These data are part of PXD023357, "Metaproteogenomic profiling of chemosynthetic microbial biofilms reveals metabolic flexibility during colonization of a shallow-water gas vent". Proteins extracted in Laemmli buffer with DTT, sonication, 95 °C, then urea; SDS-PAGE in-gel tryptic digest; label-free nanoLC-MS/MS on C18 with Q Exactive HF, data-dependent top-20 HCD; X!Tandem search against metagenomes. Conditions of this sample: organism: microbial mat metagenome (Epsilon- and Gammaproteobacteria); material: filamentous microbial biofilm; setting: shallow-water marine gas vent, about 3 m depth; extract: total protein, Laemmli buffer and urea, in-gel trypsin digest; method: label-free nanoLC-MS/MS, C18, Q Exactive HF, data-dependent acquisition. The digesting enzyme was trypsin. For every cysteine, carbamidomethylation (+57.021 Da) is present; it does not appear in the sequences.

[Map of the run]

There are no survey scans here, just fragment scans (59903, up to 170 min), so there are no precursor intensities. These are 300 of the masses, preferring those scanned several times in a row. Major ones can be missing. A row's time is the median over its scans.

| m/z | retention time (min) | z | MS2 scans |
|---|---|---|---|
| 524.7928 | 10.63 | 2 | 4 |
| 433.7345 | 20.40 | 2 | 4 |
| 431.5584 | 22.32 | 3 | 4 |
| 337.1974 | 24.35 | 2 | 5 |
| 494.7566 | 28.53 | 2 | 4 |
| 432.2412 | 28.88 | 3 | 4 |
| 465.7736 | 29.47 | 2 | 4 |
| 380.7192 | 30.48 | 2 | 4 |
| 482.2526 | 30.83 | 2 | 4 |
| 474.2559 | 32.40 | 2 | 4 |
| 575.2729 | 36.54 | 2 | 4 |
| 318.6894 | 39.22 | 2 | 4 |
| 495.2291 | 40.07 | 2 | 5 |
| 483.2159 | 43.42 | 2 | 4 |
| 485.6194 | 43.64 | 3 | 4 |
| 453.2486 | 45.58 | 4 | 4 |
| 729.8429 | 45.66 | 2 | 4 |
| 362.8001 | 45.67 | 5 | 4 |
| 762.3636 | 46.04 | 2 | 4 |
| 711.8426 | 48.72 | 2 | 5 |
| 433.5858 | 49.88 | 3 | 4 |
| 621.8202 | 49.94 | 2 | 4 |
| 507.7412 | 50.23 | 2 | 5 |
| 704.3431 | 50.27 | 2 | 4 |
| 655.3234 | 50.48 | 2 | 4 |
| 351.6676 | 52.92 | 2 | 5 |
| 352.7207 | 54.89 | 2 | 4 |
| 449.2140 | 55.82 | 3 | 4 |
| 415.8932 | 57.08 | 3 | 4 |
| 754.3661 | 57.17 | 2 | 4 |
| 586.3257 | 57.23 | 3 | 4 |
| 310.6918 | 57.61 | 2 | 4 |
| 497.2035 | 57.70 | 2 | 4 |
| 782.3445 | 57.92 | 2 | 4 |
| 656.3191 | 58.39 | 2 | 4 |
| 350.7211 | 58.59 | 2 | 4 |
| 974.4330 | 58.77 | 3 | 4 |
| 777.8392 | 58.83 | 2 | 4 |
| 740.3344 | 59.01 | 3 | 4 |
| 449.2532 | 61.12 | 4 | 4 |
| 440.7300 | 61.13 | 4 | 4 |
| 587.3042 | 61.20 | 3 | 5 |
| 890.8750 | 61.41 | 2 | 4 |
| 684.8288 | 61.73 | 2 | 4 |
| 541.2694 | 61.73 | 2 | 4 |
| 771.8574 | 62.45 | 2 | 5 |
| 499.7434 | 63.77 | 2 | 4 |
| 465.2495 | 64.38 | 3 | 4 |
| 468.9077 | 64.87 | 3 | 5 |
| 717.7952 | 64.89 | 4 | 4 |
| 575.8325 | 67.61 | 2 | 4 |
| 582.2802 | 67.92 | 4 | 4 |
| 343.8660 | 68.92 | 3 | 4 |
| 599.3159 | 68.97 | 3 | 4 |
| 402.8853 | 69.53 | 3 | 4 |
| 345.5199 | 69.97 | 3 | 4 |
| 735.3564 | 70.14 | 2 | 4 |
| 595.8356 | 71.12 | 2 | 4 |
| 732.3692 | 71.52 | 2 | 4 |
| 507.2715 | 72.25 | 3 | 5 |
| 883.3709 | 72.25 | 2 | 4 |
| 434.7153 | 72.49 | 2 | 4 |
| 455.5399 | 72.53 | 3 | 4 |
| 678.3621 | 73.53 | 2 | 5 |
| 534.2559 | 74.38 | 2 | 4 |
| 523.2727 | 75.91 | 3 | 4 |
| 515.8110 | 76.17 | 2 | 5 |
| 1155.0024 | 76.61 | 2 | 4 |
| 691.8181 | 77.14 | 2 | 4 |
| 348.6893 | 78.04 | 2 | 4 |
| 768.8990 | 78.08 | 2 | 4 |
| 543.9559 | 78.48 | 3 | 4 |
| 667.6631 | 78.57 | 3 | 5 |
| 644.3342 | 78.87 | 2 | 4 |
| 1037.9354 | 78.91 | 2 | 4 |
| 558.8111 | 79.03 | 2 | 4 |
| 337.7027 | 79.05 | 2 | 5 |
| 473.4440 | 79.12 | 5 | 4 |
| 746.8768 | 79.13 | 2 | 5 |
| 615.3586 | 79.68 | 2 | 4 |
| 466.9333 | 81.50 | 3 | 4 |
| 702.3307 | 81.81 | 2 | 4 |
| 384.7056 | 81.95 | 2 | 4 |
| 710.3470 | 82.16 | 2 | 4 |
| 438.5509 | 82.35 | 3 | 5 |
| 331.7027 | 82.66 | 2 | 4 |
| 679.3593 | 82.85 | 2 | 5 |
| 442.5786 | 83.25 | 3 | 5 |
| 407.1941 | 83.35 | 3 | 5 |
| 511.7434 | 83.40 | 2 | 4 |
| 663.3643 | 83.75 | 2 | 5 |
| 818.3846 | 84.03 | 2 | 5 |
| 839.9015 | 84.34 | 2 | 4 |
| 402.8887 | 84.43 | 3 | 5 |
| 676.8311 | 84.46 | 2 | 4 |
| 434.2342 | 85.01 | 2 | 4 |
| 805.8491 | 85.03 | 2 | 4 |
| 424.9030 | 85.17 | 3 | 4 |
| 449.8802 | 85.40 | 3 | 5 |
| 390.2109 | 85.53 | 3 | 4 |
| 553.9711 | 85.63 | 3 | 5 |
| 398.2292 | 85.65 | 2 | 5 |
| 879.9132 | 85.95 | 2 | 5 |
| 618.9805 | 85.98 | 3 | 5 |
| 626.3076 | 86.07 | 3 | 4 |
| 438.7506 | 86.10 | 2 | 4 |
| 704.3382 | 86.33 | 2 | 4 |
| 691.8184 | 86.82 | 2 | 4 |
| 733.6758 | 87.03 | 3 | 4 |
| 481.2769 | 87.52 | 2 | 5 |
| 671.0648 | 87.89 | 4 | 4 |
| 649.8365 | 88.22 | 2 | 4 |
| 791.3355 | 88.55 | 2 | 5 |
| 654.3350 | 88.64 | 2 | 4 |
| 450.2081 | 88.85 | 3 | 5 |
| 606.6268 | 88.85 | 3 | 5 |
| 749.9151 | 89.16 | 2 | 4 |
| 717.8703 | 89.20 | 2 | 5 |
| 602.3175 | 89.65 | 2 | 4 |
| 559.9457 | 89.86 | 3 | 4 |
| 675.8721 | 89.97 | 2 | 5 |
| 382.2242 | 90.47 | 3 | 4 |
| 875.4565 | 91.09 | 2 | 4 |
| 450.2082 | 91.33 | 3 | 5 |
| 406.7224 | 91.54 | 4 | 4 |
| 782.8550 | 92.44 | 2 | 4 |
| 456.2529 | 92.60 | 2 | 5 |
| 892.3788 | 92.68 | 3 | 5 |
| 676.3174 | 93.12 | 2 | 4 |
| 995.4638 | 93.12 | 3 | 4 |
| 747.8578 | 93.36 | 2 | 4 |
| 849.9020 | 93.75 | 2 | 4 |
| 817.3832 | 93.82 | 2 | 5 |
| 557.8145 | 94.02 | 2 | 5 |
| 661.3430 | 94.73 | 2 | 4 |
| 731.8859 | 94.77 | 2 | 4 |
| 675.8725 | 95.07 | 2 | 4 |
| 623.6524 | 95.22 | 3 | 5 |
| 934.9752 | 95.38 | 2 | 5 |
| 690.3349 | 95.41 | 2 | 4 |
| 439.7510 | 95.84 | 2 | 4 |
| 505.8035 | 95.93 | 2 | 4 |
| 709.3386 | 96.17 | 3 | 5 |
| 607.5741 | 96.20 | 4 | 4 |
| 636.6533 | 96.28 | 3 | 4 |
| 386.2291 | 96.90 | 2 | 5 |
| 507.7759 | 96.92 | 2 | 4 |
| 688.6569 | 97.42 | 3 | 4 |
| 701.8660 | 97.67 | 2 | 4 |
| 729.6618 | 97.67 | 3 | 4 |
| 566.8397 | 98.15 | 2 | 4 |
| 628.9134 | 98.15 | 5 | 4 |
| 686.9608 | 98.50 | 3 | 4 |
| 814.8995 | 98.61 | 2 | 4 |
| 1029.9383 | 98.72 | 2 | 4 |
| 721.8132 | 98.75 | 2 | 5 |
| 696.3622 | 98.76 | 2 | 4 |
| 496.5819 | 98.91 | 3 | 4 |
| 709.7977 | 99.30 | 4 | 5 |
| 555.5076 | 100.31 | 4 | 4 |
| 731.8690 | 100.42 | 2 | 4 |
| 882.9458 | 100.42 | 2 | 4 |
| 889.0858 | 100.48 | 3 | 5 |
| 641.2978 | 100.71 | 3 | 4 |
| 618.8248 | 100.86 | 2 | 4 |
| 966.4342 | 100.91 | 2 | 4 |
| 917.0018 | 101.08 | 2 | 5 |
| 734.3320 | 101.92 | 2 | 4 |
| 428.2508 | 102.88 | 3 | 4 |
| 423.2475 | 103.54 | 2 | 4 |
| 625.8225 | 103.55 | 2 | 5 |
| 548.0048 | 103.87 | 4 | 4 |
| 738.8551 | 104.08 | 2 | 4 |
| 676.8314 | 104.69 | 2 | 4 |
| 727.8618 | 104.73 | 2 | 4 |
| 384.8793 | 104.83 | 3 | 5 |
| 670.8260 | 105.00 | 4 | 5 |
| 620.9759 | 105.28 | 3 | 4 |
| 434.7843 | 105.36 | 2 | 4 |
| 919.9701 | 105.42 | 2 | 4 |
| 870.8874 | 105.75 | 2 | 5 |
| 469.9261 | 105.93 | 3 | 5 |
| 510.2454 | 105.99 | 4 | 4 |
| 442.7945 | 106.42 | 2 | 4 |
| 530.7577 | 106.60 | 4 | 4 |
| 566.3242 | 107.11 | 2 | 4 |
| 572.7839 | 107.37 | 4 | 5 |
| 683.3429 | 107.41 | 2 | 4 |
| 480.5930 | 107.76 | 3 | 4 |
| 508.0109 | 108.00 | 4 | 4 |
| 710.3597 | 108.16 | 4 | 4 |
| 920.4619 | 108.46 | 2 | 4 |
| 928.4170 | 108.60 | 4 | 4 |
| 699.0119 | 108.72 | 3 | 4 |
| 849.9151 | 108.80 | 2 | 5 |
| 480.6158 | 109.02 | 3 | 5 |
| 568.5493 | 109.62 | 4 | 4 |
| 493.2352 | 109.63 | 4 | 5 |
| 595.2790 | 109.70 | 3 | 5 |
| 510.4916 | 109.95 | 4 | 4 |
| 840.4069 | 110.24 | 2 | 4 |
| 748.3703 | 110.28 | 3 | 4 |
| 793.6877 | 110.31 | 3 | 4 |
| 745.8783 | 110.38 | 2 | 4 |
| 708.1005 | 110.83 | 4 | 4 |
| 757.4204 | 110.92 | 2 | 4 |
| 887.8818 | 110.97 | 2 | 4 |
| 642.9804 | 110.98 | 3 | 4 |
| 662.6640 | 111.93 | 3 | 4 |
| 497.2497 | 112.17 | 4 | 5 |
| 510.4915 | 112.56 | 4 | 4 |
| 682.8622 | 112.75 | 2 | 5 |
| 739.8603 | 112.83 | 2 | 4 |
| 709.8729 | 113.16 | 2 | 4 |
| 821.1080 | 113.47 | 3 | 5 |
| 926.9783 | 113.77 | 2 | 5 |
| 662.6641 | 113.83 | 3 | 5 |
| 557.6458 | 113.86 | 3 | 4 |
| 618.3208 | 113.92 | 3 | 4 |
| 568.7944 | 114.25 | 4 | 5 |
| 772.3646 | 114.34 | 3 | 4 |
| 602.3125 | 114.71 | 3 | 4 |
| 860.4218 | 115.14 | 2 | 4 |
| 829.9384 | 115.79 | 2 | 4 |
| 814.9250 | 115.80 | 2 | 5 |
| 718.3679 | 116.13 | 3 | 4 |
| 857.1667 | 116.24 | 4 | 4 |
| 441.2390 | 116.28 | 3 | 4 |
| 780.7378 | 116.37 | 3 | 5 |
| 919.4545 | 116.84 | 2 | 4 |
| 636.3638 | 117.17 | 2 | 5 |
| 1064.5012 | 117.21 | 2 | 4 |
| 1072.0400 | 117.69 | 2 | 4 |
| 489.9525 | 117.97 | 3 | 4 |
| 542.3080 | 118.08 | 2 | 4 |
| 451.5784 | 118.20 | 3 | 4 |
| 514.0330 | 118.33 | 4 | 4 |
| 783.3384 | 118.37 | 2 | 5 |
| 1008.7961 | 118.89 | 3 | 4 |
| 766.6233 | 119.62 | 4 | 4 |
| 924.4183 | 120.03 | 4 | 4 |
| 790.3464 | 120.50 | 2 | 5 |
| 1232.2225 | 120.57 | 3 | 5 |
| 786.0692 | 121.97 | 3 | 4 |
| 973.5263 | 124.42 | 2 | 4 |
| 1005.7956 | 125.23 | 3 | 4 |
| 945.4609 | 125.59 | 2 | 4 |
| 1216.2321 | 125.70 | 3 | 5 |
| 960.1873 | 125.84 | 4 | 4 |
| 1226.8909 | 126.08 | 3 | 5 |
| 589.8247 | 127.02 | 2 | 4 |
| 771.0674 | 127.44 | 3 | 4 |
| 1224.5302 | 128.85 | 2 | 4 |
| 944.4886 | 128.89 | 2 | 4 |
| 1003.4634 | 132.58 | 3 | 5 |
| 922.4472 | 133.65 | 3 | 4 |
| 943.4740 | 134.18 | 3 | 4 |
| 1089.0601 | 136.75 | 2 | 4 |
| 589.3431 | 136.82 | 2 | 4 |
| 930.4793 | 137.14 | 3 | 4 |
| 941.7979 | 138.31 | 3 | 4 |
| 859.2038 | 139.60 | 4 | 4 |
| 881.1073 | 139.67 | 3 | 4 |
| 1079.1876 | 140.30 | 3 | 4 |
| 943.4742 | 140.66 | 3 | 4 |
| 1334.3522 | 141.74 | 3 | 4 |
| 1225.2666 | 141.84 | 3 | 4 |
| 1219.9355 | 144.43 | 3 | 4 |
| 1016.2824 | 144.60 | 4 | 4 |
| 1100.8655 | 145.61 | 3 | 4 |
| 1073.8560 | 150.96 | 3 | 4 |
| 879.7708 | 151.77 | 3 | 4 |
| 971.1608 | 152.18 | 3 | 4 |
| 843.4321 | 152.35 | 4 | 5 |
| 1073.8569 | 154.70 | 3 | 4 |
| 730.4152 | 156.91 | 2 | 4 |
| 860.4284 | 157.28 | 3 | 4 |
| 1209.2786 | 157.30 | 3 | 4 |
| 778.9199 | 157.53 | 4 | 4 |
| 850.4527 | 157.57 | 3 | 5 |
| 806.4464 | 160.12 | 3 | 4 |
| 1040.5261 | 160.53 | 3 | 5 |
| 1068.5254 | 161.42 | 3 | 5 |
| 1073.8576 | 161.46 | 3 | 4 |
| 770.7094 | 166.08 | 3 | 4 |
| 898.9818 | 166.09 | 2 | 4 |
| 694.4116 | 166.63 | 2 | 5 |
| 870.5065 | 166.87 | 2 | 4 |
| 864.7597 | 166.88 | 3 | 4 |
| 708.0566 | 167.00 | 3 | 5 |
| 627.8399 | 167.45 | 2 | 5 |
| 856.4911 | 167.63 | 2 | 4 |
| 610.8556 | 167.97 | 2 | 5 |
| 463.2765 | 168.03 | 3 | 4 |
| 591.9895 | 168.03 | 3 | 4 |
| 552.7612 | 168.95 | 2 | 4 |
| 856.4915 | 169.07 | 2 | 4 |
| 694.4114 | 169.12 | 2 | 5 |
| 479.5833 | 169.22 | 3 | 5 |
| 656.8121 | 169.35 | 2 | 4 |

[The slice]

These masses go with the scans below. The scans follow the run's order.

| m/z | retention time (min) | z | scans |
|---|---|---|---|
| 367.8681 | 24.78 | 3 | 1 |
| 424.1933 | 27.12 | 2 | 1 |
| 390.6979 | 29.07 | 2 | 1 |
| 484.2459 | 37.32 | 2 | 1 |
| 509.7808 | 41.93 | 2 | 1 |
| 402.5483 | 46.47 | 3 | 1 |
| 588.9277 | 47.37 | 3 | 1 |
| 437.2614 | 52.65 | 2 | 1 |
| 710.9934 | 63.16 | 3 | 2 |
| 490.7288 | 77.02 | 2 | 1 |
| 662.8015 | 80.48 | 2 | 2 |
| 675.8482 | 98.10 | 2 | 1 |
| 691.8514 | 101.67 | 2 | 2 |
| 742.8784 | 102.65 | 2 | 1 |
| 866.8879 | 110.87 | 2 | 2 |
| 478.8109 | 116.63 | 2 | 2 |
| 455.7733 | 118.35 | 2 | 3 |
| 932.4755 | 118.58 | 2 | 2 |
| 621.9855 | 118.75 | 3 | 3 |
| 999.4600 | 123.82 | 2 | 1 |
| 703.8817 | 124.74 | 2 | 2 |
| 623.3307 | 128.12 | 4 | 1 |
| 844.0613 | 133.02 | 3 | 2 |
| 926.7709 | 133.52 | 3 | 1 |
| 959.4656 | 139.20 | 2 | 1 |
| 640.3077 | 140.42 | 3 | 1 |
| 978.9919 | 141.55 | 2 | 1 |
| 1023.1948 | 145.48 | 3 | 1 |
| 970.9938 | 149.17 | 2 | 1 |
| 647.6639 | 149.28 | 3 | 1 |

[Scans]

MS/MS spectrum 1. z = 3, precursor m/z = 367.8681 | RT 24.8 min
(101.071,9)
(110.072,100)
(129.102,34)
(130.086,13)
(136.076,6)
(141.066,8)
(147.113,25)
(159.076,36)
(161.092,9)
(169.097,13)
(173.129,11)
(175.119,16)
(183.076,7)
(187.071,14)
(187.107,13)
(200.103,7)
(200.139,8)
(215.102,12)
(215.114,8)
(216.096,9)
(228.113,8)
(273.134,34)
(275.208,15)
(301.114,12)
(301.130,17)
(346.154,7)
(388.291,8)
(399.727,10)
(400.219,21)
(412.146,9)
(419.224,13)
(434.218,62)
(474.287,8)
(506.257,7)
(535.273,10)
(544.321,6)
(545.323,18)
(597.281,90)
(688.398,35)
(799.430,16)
Fragment matches: {"imm(Q)": 101.071, "y1-H2O": 129.102, "y1-NH3": 130.086, "y1": 147.113, "a2": 187.107, "b2": 215.102, "y2": 275.208, "internal GNE": 301.114, "y3": 388.291, "y7-H2O^2+": 399.727, "y7-NH3^2+": 400.219, "y6": 688.398, "y7-NH3": 799.430}
Matches: {"VDAQGNEIKK": "very strong"}

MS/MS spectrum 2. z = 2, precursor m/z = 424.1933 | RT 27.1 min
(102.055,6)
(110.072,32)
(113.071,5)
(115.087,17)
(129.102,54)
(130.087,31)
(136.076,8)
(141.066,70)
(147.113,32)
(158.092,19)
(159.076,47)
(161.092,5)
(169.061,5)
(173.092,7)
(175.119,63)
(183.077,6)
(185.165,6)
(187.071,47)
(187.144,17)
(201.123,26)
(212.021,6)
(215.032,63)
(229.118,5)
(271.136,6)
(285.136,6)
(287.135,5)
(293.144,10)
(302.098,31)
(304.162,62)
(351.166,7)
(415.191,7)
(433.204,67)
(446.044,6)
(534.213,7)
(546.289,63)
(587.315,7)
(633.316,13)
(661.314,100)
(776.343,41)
Fragment matches: {"imm(E)": 102.055, "y1-NH3": 158.092, "a2": 159.076, "b2-H2O": 169.061, "y1": 175.119, "b2": 187.071, "internal DI-CO": 201.123, "internal DI": 229.118, "y2-NH3": 287.135, "b3": 302.098, "y2": 304.162, "parent-H2O^2+": 415.191, "y3": 433.204, "y4": 546.289, "y5": 661.314}
Matches: {"GEDIEER": "weak", "ADDIEER": "very weak"}
More than one peptide fits the precursor and some of the fragments.

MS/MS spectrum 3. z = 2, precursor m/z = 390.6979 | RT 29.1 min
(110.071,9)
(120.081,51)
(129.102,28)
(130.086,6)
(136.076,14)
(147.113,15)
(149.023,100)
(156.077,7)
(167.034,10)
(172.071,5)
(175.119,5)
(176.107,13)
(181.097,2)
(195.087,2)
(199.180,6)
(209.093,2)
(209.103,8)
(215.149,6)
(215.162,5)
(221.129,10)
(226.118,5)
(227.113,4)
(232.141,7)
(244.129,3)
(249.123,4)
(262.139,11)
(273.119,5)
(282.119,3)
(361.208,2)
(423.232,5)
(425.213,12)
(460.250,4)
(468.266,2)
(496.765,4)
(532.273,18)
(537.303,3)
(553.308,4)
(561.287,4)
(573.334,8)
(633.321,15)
Fragment matches: {"imm(F)": 120.081, "y1-H2O": 129.102, "y1-NH3": 130.086, "y1": 147.113, "a2": 221.129, "y2-H2O": 244.129, "b2": 249.123, "y2": 262.139, "internal TGN": 273.119, "y3": 361.208, "y5": 532.273, "y6": 633.321}
Matches: {"FTGNVDK": "strong"}

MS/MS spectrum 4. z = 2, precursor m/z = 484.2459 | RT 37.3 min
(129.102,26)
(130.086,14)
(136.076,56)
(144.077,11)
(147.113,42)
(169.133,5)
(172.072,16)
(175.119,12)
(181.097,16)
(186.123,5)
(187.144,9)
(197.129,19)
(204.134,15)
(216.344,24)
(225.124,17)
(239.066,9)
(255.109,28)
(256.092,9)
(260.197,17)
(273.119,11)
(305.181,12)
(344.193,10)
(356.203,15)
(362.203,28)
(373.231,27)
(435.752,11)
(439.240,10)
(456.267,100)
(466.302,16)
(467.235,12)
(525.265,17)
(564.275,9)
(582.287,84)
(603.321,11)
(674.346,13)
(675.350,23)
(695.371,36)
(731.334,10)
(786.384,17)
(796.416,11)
Fragment matches: {"y1-H2O": 129.102, "y1-NH3": 130.086, "imm(Y)": 136.076, "a2": 144.077, "y1": 147.113, "b2": 172.072, "y2-H2O": 186.123, "y2": 204.134, "b3-H2O": 255.109, "b3-NH3": 256.092, "b3": 273.119, "y3": 305.181, "y4-H2O": 344.193, "y4": 362.203, "y5": 525.265, "y6-H2O": 564.275, "y6": 582.287, "y7": 695.371, "y8": 796.416}
Matches: {"NGTIGYGTGK": "very strong"}

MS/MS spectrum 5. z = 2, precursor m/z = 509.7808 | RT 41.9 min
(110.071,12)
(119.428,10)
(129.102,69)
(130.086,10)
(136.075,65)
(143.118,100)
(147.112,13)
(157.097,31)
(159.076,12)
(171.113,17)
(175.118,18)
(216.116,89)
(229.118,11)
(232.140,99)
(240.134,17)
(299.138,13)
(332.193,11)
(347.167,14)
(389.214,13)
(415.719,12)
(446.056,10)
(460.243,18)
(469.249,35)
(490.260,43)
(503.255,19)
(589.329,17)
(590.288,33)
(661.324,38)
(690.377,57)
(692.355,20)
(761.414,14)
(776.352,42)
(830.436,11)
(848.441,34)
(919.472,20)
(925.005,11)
Fragment matches: {"y1-H2O": 129.102, "y1-NH3": 130.086, "a2": 143.118, "y1": 147.112, "b2": 171.113, "b3-H2O": 240.134, "y3": 332.193, "y4": 389.214, "y9-H2O^2+": 415.719, "y5": 490.260, "y6": 589.329, "y7": 690.377, "y8": 761.414, "y9-H2O": 830.436, "y9": 848.441}
Matches: {"GLSATVTGGQK": "very strong"}

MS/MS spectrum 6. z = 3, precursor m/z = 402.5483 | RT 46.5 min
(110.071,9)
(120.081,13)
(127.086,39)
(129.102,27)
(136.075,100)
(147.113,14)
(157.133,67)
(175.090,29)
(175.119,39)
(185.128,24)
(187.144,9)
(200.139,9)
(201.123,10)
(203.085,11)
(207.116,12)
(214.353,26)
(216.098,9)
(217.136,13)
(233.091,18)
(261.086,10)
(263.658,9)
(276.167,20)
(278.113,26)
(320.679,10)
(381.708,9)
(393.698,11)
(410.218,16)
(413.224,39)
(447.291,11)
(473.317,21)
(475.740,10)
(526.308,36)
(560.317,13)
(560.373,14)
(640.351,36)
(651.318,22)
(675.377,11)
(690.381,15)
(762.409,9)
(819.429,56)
Fragment matches: {"a2": 157.133, "y1": 175.119, "b2": 185.128, "y3-NH3^2+": 200.139, "y7^2+": 381.708, "y8^2+": 410.218, "y4": 473.317, "y9^2+": 475.740, "y6": 675.377, "y7": 762.409, "y8": 819.429}
Matches: {"AIAMGSSDGLKR": "very strong"}

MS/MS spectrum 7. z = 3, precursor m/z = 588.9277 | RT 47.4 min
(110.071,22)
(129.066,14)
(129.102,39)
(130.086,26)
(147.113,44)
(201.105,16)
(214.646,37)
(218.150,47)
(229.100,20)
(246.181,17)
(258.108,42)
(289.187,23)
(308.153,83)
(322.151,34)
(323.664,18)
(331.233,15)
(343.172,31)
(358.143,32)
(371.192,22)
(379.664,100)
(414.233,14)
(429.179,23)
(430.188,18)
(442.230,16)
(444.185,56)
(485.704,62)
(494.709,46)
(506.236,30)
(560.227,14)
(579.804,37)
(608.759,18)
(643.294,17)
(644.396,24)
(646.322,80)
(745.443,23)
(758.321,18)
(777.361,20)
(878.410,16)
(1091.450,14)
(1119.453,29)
Fragment matches: {"imm(H)": 110.071, "y1-H2O": 129.102, "y1-NH3": 130.086, "y1": 147.113, "y4-NH3^2+": 201.105, "y2": 218.150, "internal MP": 229.100, "y3": 289.187, "b5^2+": 322.151, "y6^2+": 323.664, "b3": 343.172, "internal PME": 358.143, "b6^2+": 379.664, "internal PMEA": 429.179, "b7^2+": 444.185, "b8-H2O^2+": 485.704, "b8^2+": 494.709, "b4": 506.236, "b9^2+": 560.227, "b10^2+": 608.759, "b5": 643.294, "y6": 646.322, "b6": 758.321, "y7": 777.361, "y8": 878.410, "a9": 1091.450, "b9": 1119.453}
Matches: {"ARDYHDETMPMEAAK": "very strong"}

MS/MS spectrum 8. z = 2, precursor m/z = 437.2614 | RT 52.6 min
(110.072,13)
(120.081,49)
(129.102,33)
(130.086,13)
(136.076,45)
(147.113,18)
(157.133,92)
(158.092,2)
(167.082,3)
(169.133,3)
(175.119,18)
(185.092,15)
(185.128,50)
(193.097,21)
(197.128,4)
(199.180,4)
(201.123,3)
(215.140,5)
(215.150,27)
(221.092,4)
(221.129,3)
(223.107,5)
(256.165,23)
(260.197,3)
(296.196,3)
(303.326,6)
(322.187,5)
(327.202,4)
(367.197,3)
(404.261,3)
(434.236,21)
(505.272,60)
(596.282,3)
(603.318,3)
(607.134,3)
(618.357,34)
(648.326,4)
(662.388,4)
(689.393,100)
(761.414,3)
Fragment matches: {"a2": 157.133, "y1-NH3": 158.092, "y1": 175.119, "b2": 185.128, "b3": 256.165, "y4": 434.236, "y5": 505.272, "y6": 618.357, "y7": 689.393}
Matches: {"AIALASATR": "strong"}

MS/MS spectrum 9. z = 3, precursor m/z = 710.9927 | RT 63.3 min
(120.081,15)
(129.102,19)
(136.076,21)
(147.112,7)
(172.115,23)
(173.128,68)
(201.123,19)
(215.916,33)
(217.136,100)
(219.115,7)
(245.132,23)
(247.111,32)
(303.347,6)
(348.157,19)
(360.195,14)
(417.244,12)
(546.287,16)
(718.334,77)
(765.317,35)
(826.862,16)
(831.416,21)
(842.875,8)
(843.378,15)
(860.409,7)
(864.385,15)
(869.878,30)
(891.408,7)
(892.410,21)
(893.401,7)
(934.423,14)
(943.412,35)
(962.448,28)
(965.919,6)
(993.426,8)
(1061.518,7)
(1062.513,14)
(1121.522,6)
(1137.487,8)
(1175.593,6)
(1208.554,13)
Fragment matches: {"imm(F)": 120.081, "y1-H2O": 129.102, "y1": 147.112, "a2": 217.136, "b2": 245.132, "y8": 765.317, "y9": 864.385, "y17^2+": 869.878, "y18^2+": 943.412, "y10": 993.426, "y11": 1121.522, "y12": 1208.554}
Matches: {"MLFSGEEQSKEVGACSGGEK via the M+1 peak": "strong"}

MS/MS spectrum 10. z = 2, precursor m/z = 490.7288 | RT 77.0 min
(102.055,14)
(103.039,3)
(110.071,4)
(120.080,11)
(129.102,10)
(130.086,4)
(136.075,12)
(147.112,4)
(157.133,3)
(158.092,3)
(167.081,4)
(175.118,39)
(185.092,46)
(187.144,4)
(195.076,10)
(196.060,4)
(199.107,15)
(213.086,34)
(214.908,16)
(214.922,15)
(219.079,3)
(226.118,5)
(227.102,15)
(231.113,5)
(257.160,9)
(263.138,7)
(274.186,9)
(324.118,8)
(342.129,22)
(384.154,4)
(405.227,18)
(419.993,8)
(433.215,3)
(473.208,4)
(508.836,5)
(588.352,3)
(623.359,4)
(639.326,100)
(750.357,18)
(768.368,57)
Fragment matches: {"imm(E)": 102.055, "imm(F)": 120.080, "y1-NH3": 158.092, "y1": 175.118, "a2": 185.092, "b2-H2O": 195.076, "internal PE-CO": 199.107, "b2": 213.086, "internal SM": 219.079, "internal PE": 227.102, "y2-NH3": 257.160, "y2": 274.186, "b3-H2O": 324.118, "b3": 342.129, "y3": 405.227, "y7^2+": 433.215, "y5": 639.326, "y6-H2O": 750.357, "y6": 768.368}
Matches: {"DPEFSMVR": "strong"}

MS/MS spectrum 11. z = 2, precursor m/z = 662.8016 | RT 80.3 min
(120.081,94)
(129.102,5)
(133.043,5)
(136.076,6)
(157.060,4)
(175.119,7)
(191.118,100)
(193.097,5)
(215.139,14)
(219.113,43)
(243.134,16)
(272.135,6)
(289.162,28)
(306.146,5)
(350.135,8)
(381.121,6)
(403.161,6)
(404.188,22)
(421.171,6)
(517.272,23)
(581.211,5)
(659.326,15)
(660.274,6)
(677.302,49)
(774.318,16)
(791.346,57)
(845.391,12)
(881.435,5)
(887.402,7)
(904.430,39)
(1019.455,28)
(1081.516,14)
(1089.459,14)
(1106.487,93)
Fragment matches: {"imm(F)": 120.081, "imm(C(cam))": 133.043, "a2": 191.118, "b2": 219.113, "y2-NH3": 272.135, "y2": 289.162, "b3": 306.146, "internal FSD": 350.135, "b4-H2O": 403.161, "y3": 404.188, "b4": 421.171, "y4": 517.272, "y5-NH3": 660.274, "y5": 677.302, "y6-NH3": 774.318, "y6": 791.346, "y7-NH3": 887.402, "y7": 904.430, "y8": 1019.455, "y9-NH3": 1089.459, "y9": 1106.487}
Matches: {"AFSDLNCLDRN": "very strong"}

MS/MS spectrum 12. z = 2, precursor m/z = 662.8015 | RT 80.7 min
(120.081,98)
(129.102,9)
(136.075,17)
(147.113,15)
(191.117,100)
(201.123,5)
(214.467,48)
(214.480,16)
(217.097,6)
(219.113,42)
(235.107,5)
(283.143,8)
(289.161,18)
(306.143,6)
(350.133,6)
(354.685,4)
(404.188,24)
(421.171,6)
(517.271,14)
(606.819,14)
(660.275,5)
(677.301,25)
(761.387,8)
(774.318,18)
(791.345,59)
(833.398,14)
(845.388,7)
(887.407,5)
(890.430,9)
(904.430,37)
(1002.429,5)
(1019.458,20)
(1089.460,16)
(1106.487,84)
The same precursor as scan 11 and at about the same time. Recurring here: that scan's y2, y3, y4, y5, y6, y7, y8 and y9.
Fragment matches: {"imm(F)": 120.081, "a2": 191.117, "internal FS-H2O": 217.097, "b2": 219.113, "internal FS": 235.107, "y2": 289.161, "b3": 306.143, "internal FSD": 350.133, "y3": 404.188, "b4": 421.171, "y4": 517.271, "y5-NH3": 660.275, "y5": 677.301, "y6-NH3": 774.318, "y6": 791.345, "y7-NH3": 887.407, "y7": 904.430, "y8-NH3": 1002.429, "y8": 1019.458, "y9-NH3": 1089.460, "y9": 1106.487}
Matches: {"AFSDLNCLDRN": "very strong"}

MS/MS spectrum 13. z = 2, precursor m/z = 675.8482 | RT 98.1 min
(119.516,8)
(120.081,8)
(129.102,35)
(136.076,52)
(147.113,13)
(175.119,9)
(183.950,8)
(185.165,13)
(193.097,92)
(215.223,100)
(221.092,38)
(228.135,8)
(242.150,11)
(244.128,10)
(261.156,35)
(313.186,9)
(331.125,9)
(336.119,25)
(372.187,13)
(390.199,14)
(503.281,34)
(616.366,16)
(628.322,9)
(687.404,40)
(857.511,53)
Fragment matches: {"y1-H2O": 129.102, "imm(Y)": 136.076, "y1": 147.113, "a2": 193.097, "b2": 221.092, "internal AGI": 242.150, "y2-NH3": 244.128, "y2": 261.156, "internal AGIA": 313.186, "internal DSAG": 331.125, "b3": 336.119, "y3-H2O": 372.187, "y3": 390.199, "y4": 503.281, "y5": 616.366, "y6": 687.404, "y8": 857.511}
Matches: {"GYDSAGIAIIENK": "very strong"}

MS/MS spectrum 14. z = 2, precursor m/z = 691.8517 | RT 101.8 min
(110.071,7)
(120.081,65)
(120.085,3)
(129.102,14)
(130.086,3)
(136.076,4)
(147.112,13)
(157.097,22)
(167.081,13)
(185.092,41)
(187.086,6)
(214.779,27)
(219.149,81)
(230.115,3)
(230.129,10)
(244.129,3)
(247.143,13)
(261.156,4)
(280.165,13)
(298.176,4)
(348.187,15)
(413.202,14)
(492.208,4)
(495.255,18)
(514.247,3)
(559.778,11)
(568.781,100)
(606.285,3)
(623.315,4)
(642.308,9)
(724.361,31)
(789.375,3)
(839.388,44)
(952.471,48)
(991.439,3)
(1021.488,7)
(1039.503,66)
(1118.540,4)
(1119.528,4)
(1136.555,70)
Fragment matches: {"imm(F)": 120.081, "y1-H2O": 129.102, "y1-NH3": 130.086, "y1": 147.112, "internal PS-CO": 157.097, "internal PS-H2O": 167.081, "internal PS": 185.092, "a2": 219.149, "internal TQ": 230.115, "y2-NH3": 244.129, "b2": 247.143, "y2": 261.156, "internal PSL-H2O": 280.165, "internal PSL": 298.176, "y3": 348.187, "internal PSLD": 413.202, "internal DTQF": 492.208, "y4": 495.255, "internal PSLDT": 514.247, "y10-H2O^2+": 559.778, "y10^2+": 568.781, "y5-NH3": 606.285, "y5": 623.315, "internal PSLDTQ": 642.308, "y6": 724.361, "y7": 839.388, "y8": 952.471, "y9-H2O": 1021.488, "y9": 1039.503, "y10-H2O": 1118.540, "y10-NH3": 1119.528, "y10": 1136.555}
Matches: {"FVPSLDTQFSNK": "very strong"}

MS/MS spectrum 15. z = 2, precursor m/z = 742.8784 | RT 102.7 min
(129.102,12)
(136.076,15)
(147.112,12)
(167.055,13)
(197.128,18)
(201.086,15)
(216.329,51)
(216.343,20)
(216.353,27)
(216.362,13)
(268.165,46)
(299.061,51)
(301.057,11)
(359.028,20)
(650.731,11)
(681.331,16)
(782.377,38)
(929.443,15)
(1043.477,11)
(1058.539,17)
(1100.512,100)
Fragment matches: nothing assigned
Matches: unidentified

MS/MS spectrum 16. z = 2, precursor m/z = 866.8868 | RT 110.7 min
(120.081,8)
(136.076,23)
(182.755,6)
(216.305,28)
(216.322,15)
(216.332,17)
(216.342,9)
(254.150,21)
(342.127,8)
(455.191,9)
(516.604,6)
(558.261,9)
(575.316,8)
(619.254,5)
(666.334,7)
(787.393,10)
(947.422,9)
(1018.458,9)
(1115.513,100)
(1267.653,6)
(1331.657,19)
Fragment matches: {"imm(F)": 120.081, "imm(Y)": 136.076, "b4": 455.191, "y10^2+": 558.261, "y5": 575.316, "y7": 787.393, "y8": 947.422, "y9": 1018.458, "y10": 1115.513}
Matches: {"YSFGYPACPDLEASR": "strong"}

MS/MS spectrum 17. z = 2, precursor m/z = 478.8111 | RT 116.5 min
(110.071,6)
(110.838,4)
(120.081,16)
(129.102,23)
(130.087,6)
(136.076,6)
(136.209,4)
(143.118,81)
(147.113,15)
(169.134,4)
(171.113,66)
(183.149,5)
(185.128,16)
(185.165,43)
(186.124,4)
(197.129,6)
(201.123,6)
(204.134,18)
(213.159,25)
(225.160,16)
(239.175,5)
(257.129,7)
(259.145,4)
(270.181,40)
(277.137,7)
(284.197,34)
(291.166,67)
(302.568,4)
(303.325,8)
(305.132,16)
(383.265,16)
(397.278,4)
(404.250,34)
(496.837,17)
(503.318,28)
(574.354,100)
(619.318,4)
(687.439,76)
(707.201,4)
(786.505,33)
Fragment matches: {"y1-H2O": 129.102, "y1-NH3": 130.087, "a2": 143.118, "y1": 147.113, "b2": 171.113, "internal IA": 185.128, "internal IV-CO": 185.165, "y2-H2O": 186.124, "internal IS": 201.123, "y2": 204.134, "internal IV": 213.159, "b3": 270.181, "internal VIA": 284.197, "y3": 291.166, "b4": 383.265, "internal IVIA": 397.278, "y4": 404.250, "y5": 503.318, "y6": 574.354, "y7": 687.439, "y8": 786.505}
Matches: {"GIVIAVISGK": "very strong"}

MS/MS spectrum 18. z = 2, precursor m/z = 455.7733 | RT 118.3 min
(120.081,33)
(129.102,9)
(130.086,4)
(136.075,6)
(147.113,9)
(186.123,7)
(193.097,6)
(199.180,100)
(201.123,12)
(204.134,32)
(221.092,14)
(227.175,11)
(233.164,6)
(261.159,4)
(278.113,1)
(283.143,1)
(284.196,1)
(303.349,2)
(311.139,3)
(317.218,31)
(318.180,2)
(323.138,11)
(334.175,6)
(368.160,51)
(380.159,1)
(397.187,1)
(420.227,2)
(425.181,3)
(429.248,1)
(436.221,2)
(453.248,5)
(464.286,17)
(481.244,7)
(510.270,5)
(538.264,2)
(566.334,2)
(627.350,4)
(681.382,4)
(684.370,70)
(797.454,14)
Fragment matches: {"imm(F)": 120.081, "y1-H2O": 129.102, "y1-NH3": 130.086, "imm(Y)": 136.075, "y1": 147.113, "y2-H2O": 186.123, "internal GY-CO": 193.097, "a2": 199.180, "y2": 204.134, "internal GY": 221.092, "b2": 227.175, "internal FL-CO": 233.164, "internal FL": 261.159, "internal YF-CO": 283.143, "b3": 284.196, "internal YF": 311.139, "y3": 317.218, "internal FLG": 318.180, "y6-NH3^2+": 334.175, "internal GYF": 368.160, "b4-H2O": 429.248, "y4": 464.286, "internal IGYF": 481.244, "y5": 627.350, "y6": 684.370, "y7": 797.454}
Matches: {"LIGYFLGK": "very strong"}

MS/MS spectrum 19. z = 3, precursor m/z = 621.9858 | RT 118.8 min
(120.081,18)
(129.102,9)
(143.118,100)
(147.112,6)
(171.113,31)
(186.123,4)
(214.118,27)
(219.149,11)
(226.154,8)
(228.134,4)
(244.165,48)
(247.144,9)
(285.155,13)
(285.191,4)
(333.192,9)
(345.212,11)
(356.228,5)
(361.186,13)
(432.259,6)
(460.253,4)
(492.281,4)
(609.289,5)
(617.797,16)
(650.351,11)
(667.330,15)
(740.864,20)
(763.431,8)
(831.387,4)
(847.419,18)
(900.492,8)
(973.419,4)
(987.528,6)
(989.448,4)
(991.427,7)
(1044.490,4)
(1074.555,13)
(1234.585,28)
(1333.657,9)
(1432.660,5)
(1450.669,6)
Fragment matches: {"imm(F)": 120.081, "y1-H2O": 129.102, "a2": 143.118, "y1": 147.112, "b2": 171.113, "internal VGG": 214.118, "internal VF-CO": 219.149, "y2-H2O": 226.154, "b3": 228.134, "y2": 244.165, "internal VF": 247.144, "b4": 285.155, "y3": 345.212, "internal GGVF": 361.186, "y4": 492.281, "y11-NH3^2+": 609.289, "y11^2+": 617.797, "y6": 650.351, "y12^2+": 667.330, "y13^2+": 740.864, "y7": 763.431, "y16^2+": 847.419, "y8": 900.492, "y9": 987.528, "y10": 1074.555, "y11": 1234.585, "y12": 1333.657}
Matches: {"AVGGVFVCSSHLSAFTPK": "very strong"}

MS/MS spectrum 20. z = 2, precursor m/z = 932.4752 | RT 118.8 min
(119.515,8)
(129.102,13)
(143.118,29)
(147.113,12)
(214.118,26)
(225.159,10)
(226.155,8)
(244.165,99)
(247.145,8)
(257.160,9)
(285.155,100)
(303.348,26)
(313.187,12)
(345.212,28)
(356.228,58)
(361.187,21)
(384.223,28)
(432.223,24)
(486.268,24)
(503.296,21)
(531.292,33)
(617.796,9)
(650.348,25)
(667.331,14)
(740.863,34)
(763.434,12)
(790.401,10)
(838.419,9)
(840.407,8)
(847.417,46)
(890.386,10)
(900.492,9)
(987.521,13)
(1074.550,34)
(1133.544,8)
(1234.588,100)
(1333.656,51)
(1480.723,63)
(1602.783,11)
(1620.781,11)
Same neutral mass as scan 19, at another charge and at about the same time. The peaks in common include scan 19's y9, y10, y11, y11^2+, y12, y12^2+, y13^2+ and y16^2+.
Fragment matches: {"y1-H2O": 129.102, "a2": 143.118, "y1": 147.113, "internal VGG": 214.118, "y2-H2O": 226.155, "y2": 244.165, "internal VF": 247.145, "a4": 257.160, "b4": 285.155, "internal VGGV": 313.187, "y3": 345.212, "a5": 356.228, "internal GGVF": 361.187, "b5": 384.223, "a6": 503.296, "b6": 531.292, "y11^2+": 617.796, "y6": 650.348, "y12^2+": 667.331, "y13^2+": 740.863, "y7": 763.434, "y16-H2O^2+": 838.419, "y16^2+": 847.417, "y8": 900.492, "y9": 987.521, "y10": 1074.550, "y11": 1234.588, "y12": 1333.656, "y13": 1480.723, "b16-H2O": 1602.783, "b16": 1620.781}
Matches: {"AVGGVFVCSSHLSAFTPK": "very strong"}

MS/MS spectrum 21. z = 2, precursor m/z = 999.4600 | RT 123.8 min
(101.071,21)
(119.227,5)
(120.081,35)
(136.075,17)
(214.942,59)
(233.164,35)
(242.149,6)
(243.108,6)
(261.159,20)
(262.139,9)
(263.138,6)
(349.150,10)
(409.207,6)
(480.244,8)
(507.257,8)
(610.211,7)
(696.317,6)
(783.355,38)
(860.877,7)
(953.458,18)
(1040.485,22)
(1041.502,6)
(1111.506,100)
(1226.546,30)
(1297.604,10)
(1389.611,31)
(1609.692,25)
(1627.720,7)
Fragment matches: {"imm(Q)": 101.071, "imm(F)": 120.081, "imm(Y)": 136.075, "a2": 233.164, "internal LQ": 242.149, "b2": 261.159, "y2": 262.139, "internal QGY": 349.150, "y3": 409.207, "y4": 480.244, "y6": 696.317, "y7": 783.355, "y16-NH3^2+": 860.877, "y9": 953.458, "y10": 1040.485, "y12": 1226.546, "b13": 1389.611, "y15": 1609.692}
Matches: {"FLQGYYDASGISSEAFDK": "very strong"}

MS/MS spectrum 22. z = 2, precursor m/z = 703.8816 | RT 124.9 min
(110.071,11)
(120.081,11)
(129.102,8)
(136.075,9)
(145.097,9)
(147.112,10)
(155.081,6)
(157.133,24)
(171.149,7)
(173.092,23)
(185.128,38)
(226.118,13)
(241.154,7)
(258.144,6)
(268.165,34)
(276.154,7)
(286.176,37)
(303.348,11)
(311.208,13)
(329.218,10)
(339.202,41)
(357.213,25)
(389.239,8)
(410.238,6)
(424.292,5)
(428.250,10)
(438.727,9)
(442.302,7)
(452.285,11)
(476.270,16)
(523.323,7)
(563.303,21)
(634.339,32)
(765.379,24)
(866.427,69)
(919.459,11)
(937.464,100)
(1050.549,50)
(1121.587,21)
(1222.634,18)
Fragment matches: {"y1-H2O": 129.102, "internal AT-CO": 145.097, "y1": 147.112, "internal AT-H2O": 155.081, "a2": 157.133, "internal AT": 173.092, "b2": 185.128, "y2-H2O": 258.144, "b3-H2O": 268.165, "y2": 276.154, "b3": 286.176, "a4": 329.218, "b4-H2O": 339.202, "b4": 357.213, "y3": 389.239, "b5-H2O": 452.285, "y4": 476.270, "b6-H2O": 523.323, "y5": 563.303, "y6": 634.339, "y7": 765.379, "y8": 866.427, "y9-H2O": 919.459, "y9": 937.464, "y10": 1050.549, "y11": 1121.587, "y12": 1222.634}
Matches: {"LATALATMASSIEK": "very strong"}

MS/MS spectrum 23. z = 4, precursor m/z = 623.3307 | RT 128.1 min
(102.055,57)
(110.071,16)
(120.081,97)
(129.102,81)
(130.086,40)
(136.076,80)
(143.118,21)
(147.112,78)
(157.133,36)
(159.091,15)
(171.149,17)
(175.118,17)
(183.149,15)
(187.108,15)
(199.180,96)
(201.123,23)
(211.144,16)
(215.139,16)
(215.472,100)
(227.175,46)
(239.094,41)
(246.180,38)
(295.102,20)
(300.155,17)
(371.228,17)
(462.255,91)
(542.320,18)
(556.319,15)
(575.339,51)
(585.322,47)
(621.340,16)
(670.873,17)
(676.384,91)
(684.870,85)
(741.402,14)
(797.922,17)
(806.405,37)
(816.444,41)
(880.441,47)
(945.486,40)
Fragment matches: nothing assigned
Matches: no peptide assigned

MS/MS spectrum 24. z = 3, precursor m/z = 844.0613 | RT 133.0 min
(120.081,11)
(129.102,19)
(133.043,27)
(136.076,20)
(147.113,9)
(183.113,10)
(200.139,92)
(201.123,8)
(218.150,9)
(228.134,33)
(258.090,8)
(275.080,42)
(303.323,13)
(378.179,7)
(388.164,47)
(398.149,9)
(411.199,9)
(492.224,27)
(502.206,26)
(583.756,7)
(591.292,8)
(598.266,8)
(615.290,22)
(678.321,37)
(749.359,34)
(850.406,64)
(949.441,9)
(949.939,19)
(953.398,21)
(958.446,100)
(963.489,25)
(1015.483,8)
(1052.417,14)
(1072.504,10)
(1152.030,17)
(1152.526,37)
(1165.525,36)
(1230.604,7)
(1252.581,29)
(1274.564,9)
Fragment matches: nothing assigned
Matches: unknown

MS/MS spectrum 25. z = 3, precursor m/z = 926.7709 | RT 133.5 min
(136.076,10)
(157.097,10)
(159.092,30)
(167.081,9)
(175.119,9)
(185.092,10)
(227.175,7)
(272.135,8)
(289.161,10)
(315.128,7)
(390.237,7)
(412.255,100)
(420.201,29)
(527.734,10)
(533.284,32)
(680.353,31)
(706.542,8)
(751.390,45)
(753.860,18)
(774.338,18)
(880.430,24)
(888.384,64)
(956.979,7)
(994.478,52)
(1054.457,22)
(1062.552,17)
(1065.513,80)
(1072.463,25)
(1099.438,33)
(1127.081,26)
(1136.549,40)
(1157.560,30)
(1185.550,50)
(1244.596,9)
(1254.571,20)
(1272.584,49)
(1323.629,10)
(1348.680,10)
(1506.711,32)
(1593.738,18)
Fragment matches: {"internal PS-CO": 157.097, "imm(W)": 159.092, "internal PS-H2O": 167.081, "y1": 175.119, "internal PS": 185.092, "b2": 272.135, "y2": 289.161, "internal ANE": 315.128, "y3": 420.201, "b9-H2O^2+": 527.734, "y4": 533.284, "y5": 680.353, "y6": 751.390, "y13^2+": 753.860, "b6": 774.338, "y7": 880.430, "b7": 888.384, "y8": 994.478, "b9-H2O": 1054.457, "y9": 1065.513, "b9": 1072.463, "y10": 1136.549, "a10": 1157.560, "b10": 1185.550, "b11-H2O": 1254.571, "b11": 1272.584, "y23-NH3^2+": 1323.629, "y13": 1506.711, "y14": 1593.738}
Matches: {"DRPFEENPSISPSWAANEAFIMNR": "very strong"}

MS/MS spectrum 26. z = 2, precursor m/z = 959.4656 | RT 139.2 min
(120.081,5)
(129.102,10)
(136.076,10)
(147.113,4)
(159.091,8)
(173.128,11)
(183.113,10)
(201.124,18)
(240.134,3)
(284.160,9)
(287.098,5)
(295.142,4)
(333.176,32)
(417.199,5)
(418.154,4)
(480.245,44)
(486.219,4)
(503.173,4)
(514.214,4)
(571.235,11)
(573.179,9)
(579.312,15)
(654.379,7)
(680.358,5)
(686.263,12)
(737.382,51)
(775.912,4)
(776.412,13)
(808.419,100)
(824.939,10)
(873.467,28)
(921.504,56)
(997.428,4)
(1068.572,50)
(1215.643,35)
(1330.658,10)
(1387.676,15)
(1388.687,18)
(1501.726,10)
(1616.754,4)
Fragment matches: {"imm(F)": 120.081, "y1-H2O": 129.102, "y1": 147.113, "internal TV-CO": 173.128, "internal TV-H2O": 183.113, "internal TV": 201.124, "internal NGD": 287.098, "internal FF": 295.142, "y3": 333.176, "b4": 417.199, "y4": 480.245, "b5-NH3": 514.214, "b6-NH3": 571.235, "y5": 579.312, "y6": 680.358, "b7-NH3": 686.263, "y7": 737.382, "y8": 808.419, "y9": 921.504, "b9": 997.428, "y10": 1068.572, "y11": 1215.643, "y12": 1330.658, "y13": 1387.676, "y13 iso1": 1388.687, "y14": 1501.726}
Matches: {"VSTENGDFFIAGTVFGEK": "strong", "VTSENGDFFIAGTVFGEK": "very weak"}
These differ by one swap of neighbours.

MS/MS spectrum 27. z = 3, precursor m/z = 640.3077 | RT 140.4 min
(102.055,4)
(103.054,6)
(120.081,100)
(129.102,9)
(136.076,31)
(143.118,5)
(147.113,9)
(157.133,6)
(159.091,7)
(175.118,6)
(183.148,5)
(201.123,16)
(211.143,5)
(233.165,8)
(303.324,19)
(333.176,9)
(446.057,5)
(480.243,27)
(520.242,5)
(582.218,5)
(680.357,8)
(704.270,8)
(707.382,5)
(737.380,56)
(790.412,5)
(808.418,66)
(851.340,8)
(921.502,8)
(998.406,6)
Against scan 26, this peptide measures about 0.98 Da heavier. Recurring here: that scan's y1, y3, y4, y6, y7, y8 and y9. Shifted by that mass: that scan's b9 to 998.406.
Fragment matches: {"imm(E)": 102.055, "imm(F)": 120.081, "y1-H2O": 129.102, "y1": 147.113, "internal TV": 201.123, "y3": 333.176, "y4": 480.243, "y6": 680.357, "b7": 704.270, "y7": 737.380, "y8-H2O": 790.412, "y8": 808.418, "b8": 851.340, "y9": 921.502, "b9": 998.406}
Matches: {"VSTEN(deam)GDFFIAGTVFGEK": "strong"}

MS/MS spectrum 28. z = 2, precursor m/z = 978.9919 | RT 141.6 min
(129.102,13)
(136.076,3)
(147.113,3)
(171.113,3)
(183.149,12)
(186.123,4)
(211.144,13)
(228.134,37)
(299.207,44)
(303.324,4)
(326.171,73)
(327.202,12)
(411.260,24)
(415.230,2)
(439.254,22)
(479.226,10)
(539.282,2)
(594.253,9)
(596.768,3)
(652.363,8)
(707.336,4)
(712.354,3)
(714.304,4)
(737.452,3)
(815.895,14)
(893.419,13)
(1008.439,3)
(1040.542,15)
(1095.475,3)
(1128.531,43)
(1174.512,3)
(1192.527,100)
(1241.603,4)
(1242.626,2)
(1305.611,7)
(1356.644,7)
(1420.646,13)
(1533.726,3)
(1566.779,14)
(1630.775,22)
Fragment matches: {"y1-H2O": 129.102, "y1": 147.113, "b2": 171.113, "internal PL-CO": 183.149, "internal PL": 211.144, "b3": 228.134, "a4": 299.207, "internal PLD": 326.171, "b4": 327.202, "y4-CH4SO": 415.230, "internal PLDI": 439.254, "y4": 479.226, "y5": 594.253, "y10^2+": 596.768, "b7": 652.363, "y6": 707.336, "internal PSDWLD": 714.304, "y14^2+": 815.895, "y7": 893.419, "y8": 1008.439, "y9": 1095.475, "y10-CH4SO": 1128.531, "y10-H2O": 1174.512, "y10": 1192.527, "y11": 1305.611, "y12-CH4SO": 1356.644, "y12": 1420.646, "y13": 1533.726, "y14-CH4SO": 1566.779, "y14": 1630.775}
Matches: {"IGGVPLDIPSDWLDNM(ox)AK": "very strong"}

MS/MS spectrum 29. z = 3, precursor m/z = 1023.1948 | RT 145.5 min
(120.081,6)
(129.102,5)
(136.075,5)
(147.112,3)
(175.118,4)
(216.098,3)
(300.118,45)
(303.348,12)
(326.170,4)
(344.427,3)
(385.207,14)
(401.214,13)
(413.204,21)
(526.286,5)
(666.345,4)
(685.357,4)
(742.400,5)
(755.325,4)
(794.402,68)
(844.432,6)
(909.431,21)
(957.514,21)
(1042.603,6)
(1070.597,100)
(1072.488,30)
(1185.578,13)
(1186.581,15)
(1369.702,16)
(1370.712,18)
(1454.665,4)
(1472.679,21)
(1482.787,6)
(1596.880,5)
Fragment matches: {"b2-NH3^2+": 120.081, "y1-H2O": 129.102, "imm(Y)": 136.075, "y1": 147.112, "internal TN": 216.098, "internal PSD": 300.118, "internal PDL": 326.170, "internal LPSD": 413.204, "internal PSDII": 526.286, "b12^2+": 685.357, "y7": 794.402, "b7": 844.432, "y8": 909.431, "b8": 957.514, "a9": 1042.603, "b9": 1070.597, "y9": 1072.488, "y10": 1185.578, "y10 iso1": 1186.581, "b12": 1369.702, "b12 iso1": 1370.712, "y13-H2O": 1454.665, "y13": 1472.679, "b13": 1482.787}
Matches: {"RVQFTPDLLPSDIIGTEIYDPSTNTFK": "strong"}

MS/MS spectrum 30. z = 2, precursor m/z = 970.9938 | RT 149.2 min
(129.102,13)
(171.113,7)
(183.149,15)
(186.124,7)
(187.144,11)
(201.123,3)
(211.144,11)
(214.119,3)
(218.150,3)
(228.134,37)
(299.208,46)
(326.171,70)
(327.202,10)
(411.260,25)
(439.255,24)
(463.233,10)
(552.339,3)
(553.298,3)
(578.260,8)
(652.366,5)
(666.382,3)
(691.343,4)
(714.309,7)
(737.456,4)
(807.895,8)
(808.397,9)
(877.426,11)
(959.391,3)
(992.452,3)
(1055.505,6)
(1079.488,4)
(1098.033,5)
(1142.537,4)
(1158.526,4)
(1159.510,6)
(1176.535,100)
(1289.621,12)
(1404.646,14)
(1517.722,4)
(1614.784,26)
Relative to scan 28, the neutral mass is about 16.00 Da lighter. The peaks in common include that scan's b2, b3, b4 and b7. Shifted by that mass: that scan's y4 to 463.233, y5 to 578.260, y6 to 691.343, y7 to 877.426, y8 to 992.452.
Fragment matches: {"y1-H2O": 129.102, "b2": 171.113, "internal PL-CO": 183.149, "y2-NH3": 201.123, "internal PL": 211.144, "internal GGV": 214.119, "y2": 218.150, "b3": 228.134, "a4": 299.208, "internal PLD": 326.171, "b4": 327.202, "internal PLDI": 439.255, "y4": 463.233, "y5": 578.260, "b7": 652.366, "y6": 691.343, "internal PSDWLD": 714.309, "y14^2+": 807.895, "y14^2+ iso1": 808.397, "y7": 877.426, "y8": 992.452, "y9": 1079.488, "y10-H2O": 1158.526, "y10-NH3": 1159.510, "y10": 1176.535, "y11": 1289.621, "y12": 1404.646, "y13": 1517.722, "y14": 1614.784}
Matches: {"IGGVPLDIPSDWLDNMAK": "very strong"}

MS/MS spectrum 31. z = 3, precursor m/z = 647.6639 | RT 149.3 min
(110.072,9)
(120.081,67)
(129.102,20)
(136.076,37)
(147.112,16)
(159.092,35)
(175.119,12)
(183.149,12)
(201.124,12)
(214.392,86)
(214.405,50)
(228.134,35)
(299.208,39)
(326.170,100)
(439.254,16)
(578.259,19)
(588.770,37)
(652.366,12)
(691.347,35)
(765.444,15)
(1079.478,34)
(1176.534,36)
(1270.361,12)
Same neutral mass as scan 30, at another charge and at about the same time. Shared peaks include that scan's b3, b7, y5, y6, y9 and y10.
Fragment matches: {"y1-H2O": 129.102, "y1": 147.112, "imm(W)": 159.092, "y2-NH3": 201.124, "b3": 228.134, "internal PLD": 326.170, "internal PLDI": 439.254, "y5": 578.259, "y10^2+": 588.770, "b7": 652.366, "y6": 691.347, "b8": 765.444, "y9": 1079.478, "y10": 1176.534}
Matches: {"IGGVPLDIPSDWLDNMAK": "strong"}

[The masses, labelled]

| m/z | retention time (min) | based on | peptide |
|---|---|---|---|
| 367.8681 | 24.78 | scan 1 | VDAQGNEIKK |
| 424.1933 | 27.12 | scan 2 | GEDIEER (uncertain) |
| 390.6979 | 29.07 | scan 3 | FTGNVDK |
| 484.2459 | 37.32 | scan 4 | NGTIGYGTGK |
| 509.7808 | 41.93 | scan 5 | GLSATVTGGQK |
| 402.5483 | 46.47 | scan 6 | AIAMGSSDGLKR |
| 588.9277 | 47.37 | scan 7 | ARDYHDETMPMEAAK |
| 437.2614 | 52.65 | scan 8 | AIALASATR |
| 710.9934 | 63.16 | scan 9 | MLFSGEEQSKEVGACSGGEK via the M+1 peak |
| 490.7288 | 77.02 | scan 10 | DPEFSMVR |
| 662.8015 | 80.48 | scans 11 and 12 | AFSDLNCLDRN |
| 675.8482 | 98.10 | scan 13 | GYDSAGIAIIENK |
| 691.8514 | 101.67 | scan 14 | FVPSLDTQFSNK |
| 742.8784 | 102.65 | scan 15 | unlabelled |
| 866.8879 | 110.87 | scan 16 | YSFGYPACPDLEASR |
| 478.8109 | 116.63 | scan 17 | GIVIAVISGK |
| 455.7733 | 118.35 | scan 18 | LIGYFLGK |
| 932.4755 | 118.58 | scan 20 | AVGGVFVCSSHLSAFTPK |
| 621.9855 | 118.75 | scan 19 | AVGGVFVCSSHLSAFTPK |
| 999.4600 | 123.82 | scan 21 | FLQGYYDASGISSEAFDK |
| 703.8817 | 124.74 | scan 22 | LATALATMASSIEK |
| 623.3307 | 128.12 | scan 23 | unlabelled |
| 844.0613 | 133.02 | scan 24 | unlabelled |
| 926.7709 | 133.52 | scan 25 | DRPFEENPSISPSWAANEAFIMNR |
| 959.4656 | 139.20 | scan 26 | VSTENGDFFIAGTVFGEK |
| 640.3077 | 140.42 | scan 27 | VSTEN(deam)GDFFIAGTVFGEK |
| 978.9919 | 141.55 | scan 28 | IGGVPLDIPSDWLDNM(ox)AK |
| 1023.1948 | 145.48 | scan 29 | RVQFTPDLLPSDIIGTEIYDPSTNTFK |
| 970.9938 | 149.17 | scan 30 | IGGVPLDIPSDWLDNMAK |
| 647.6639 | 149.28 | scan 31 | IGGVPLDIPSDWLDNMAK |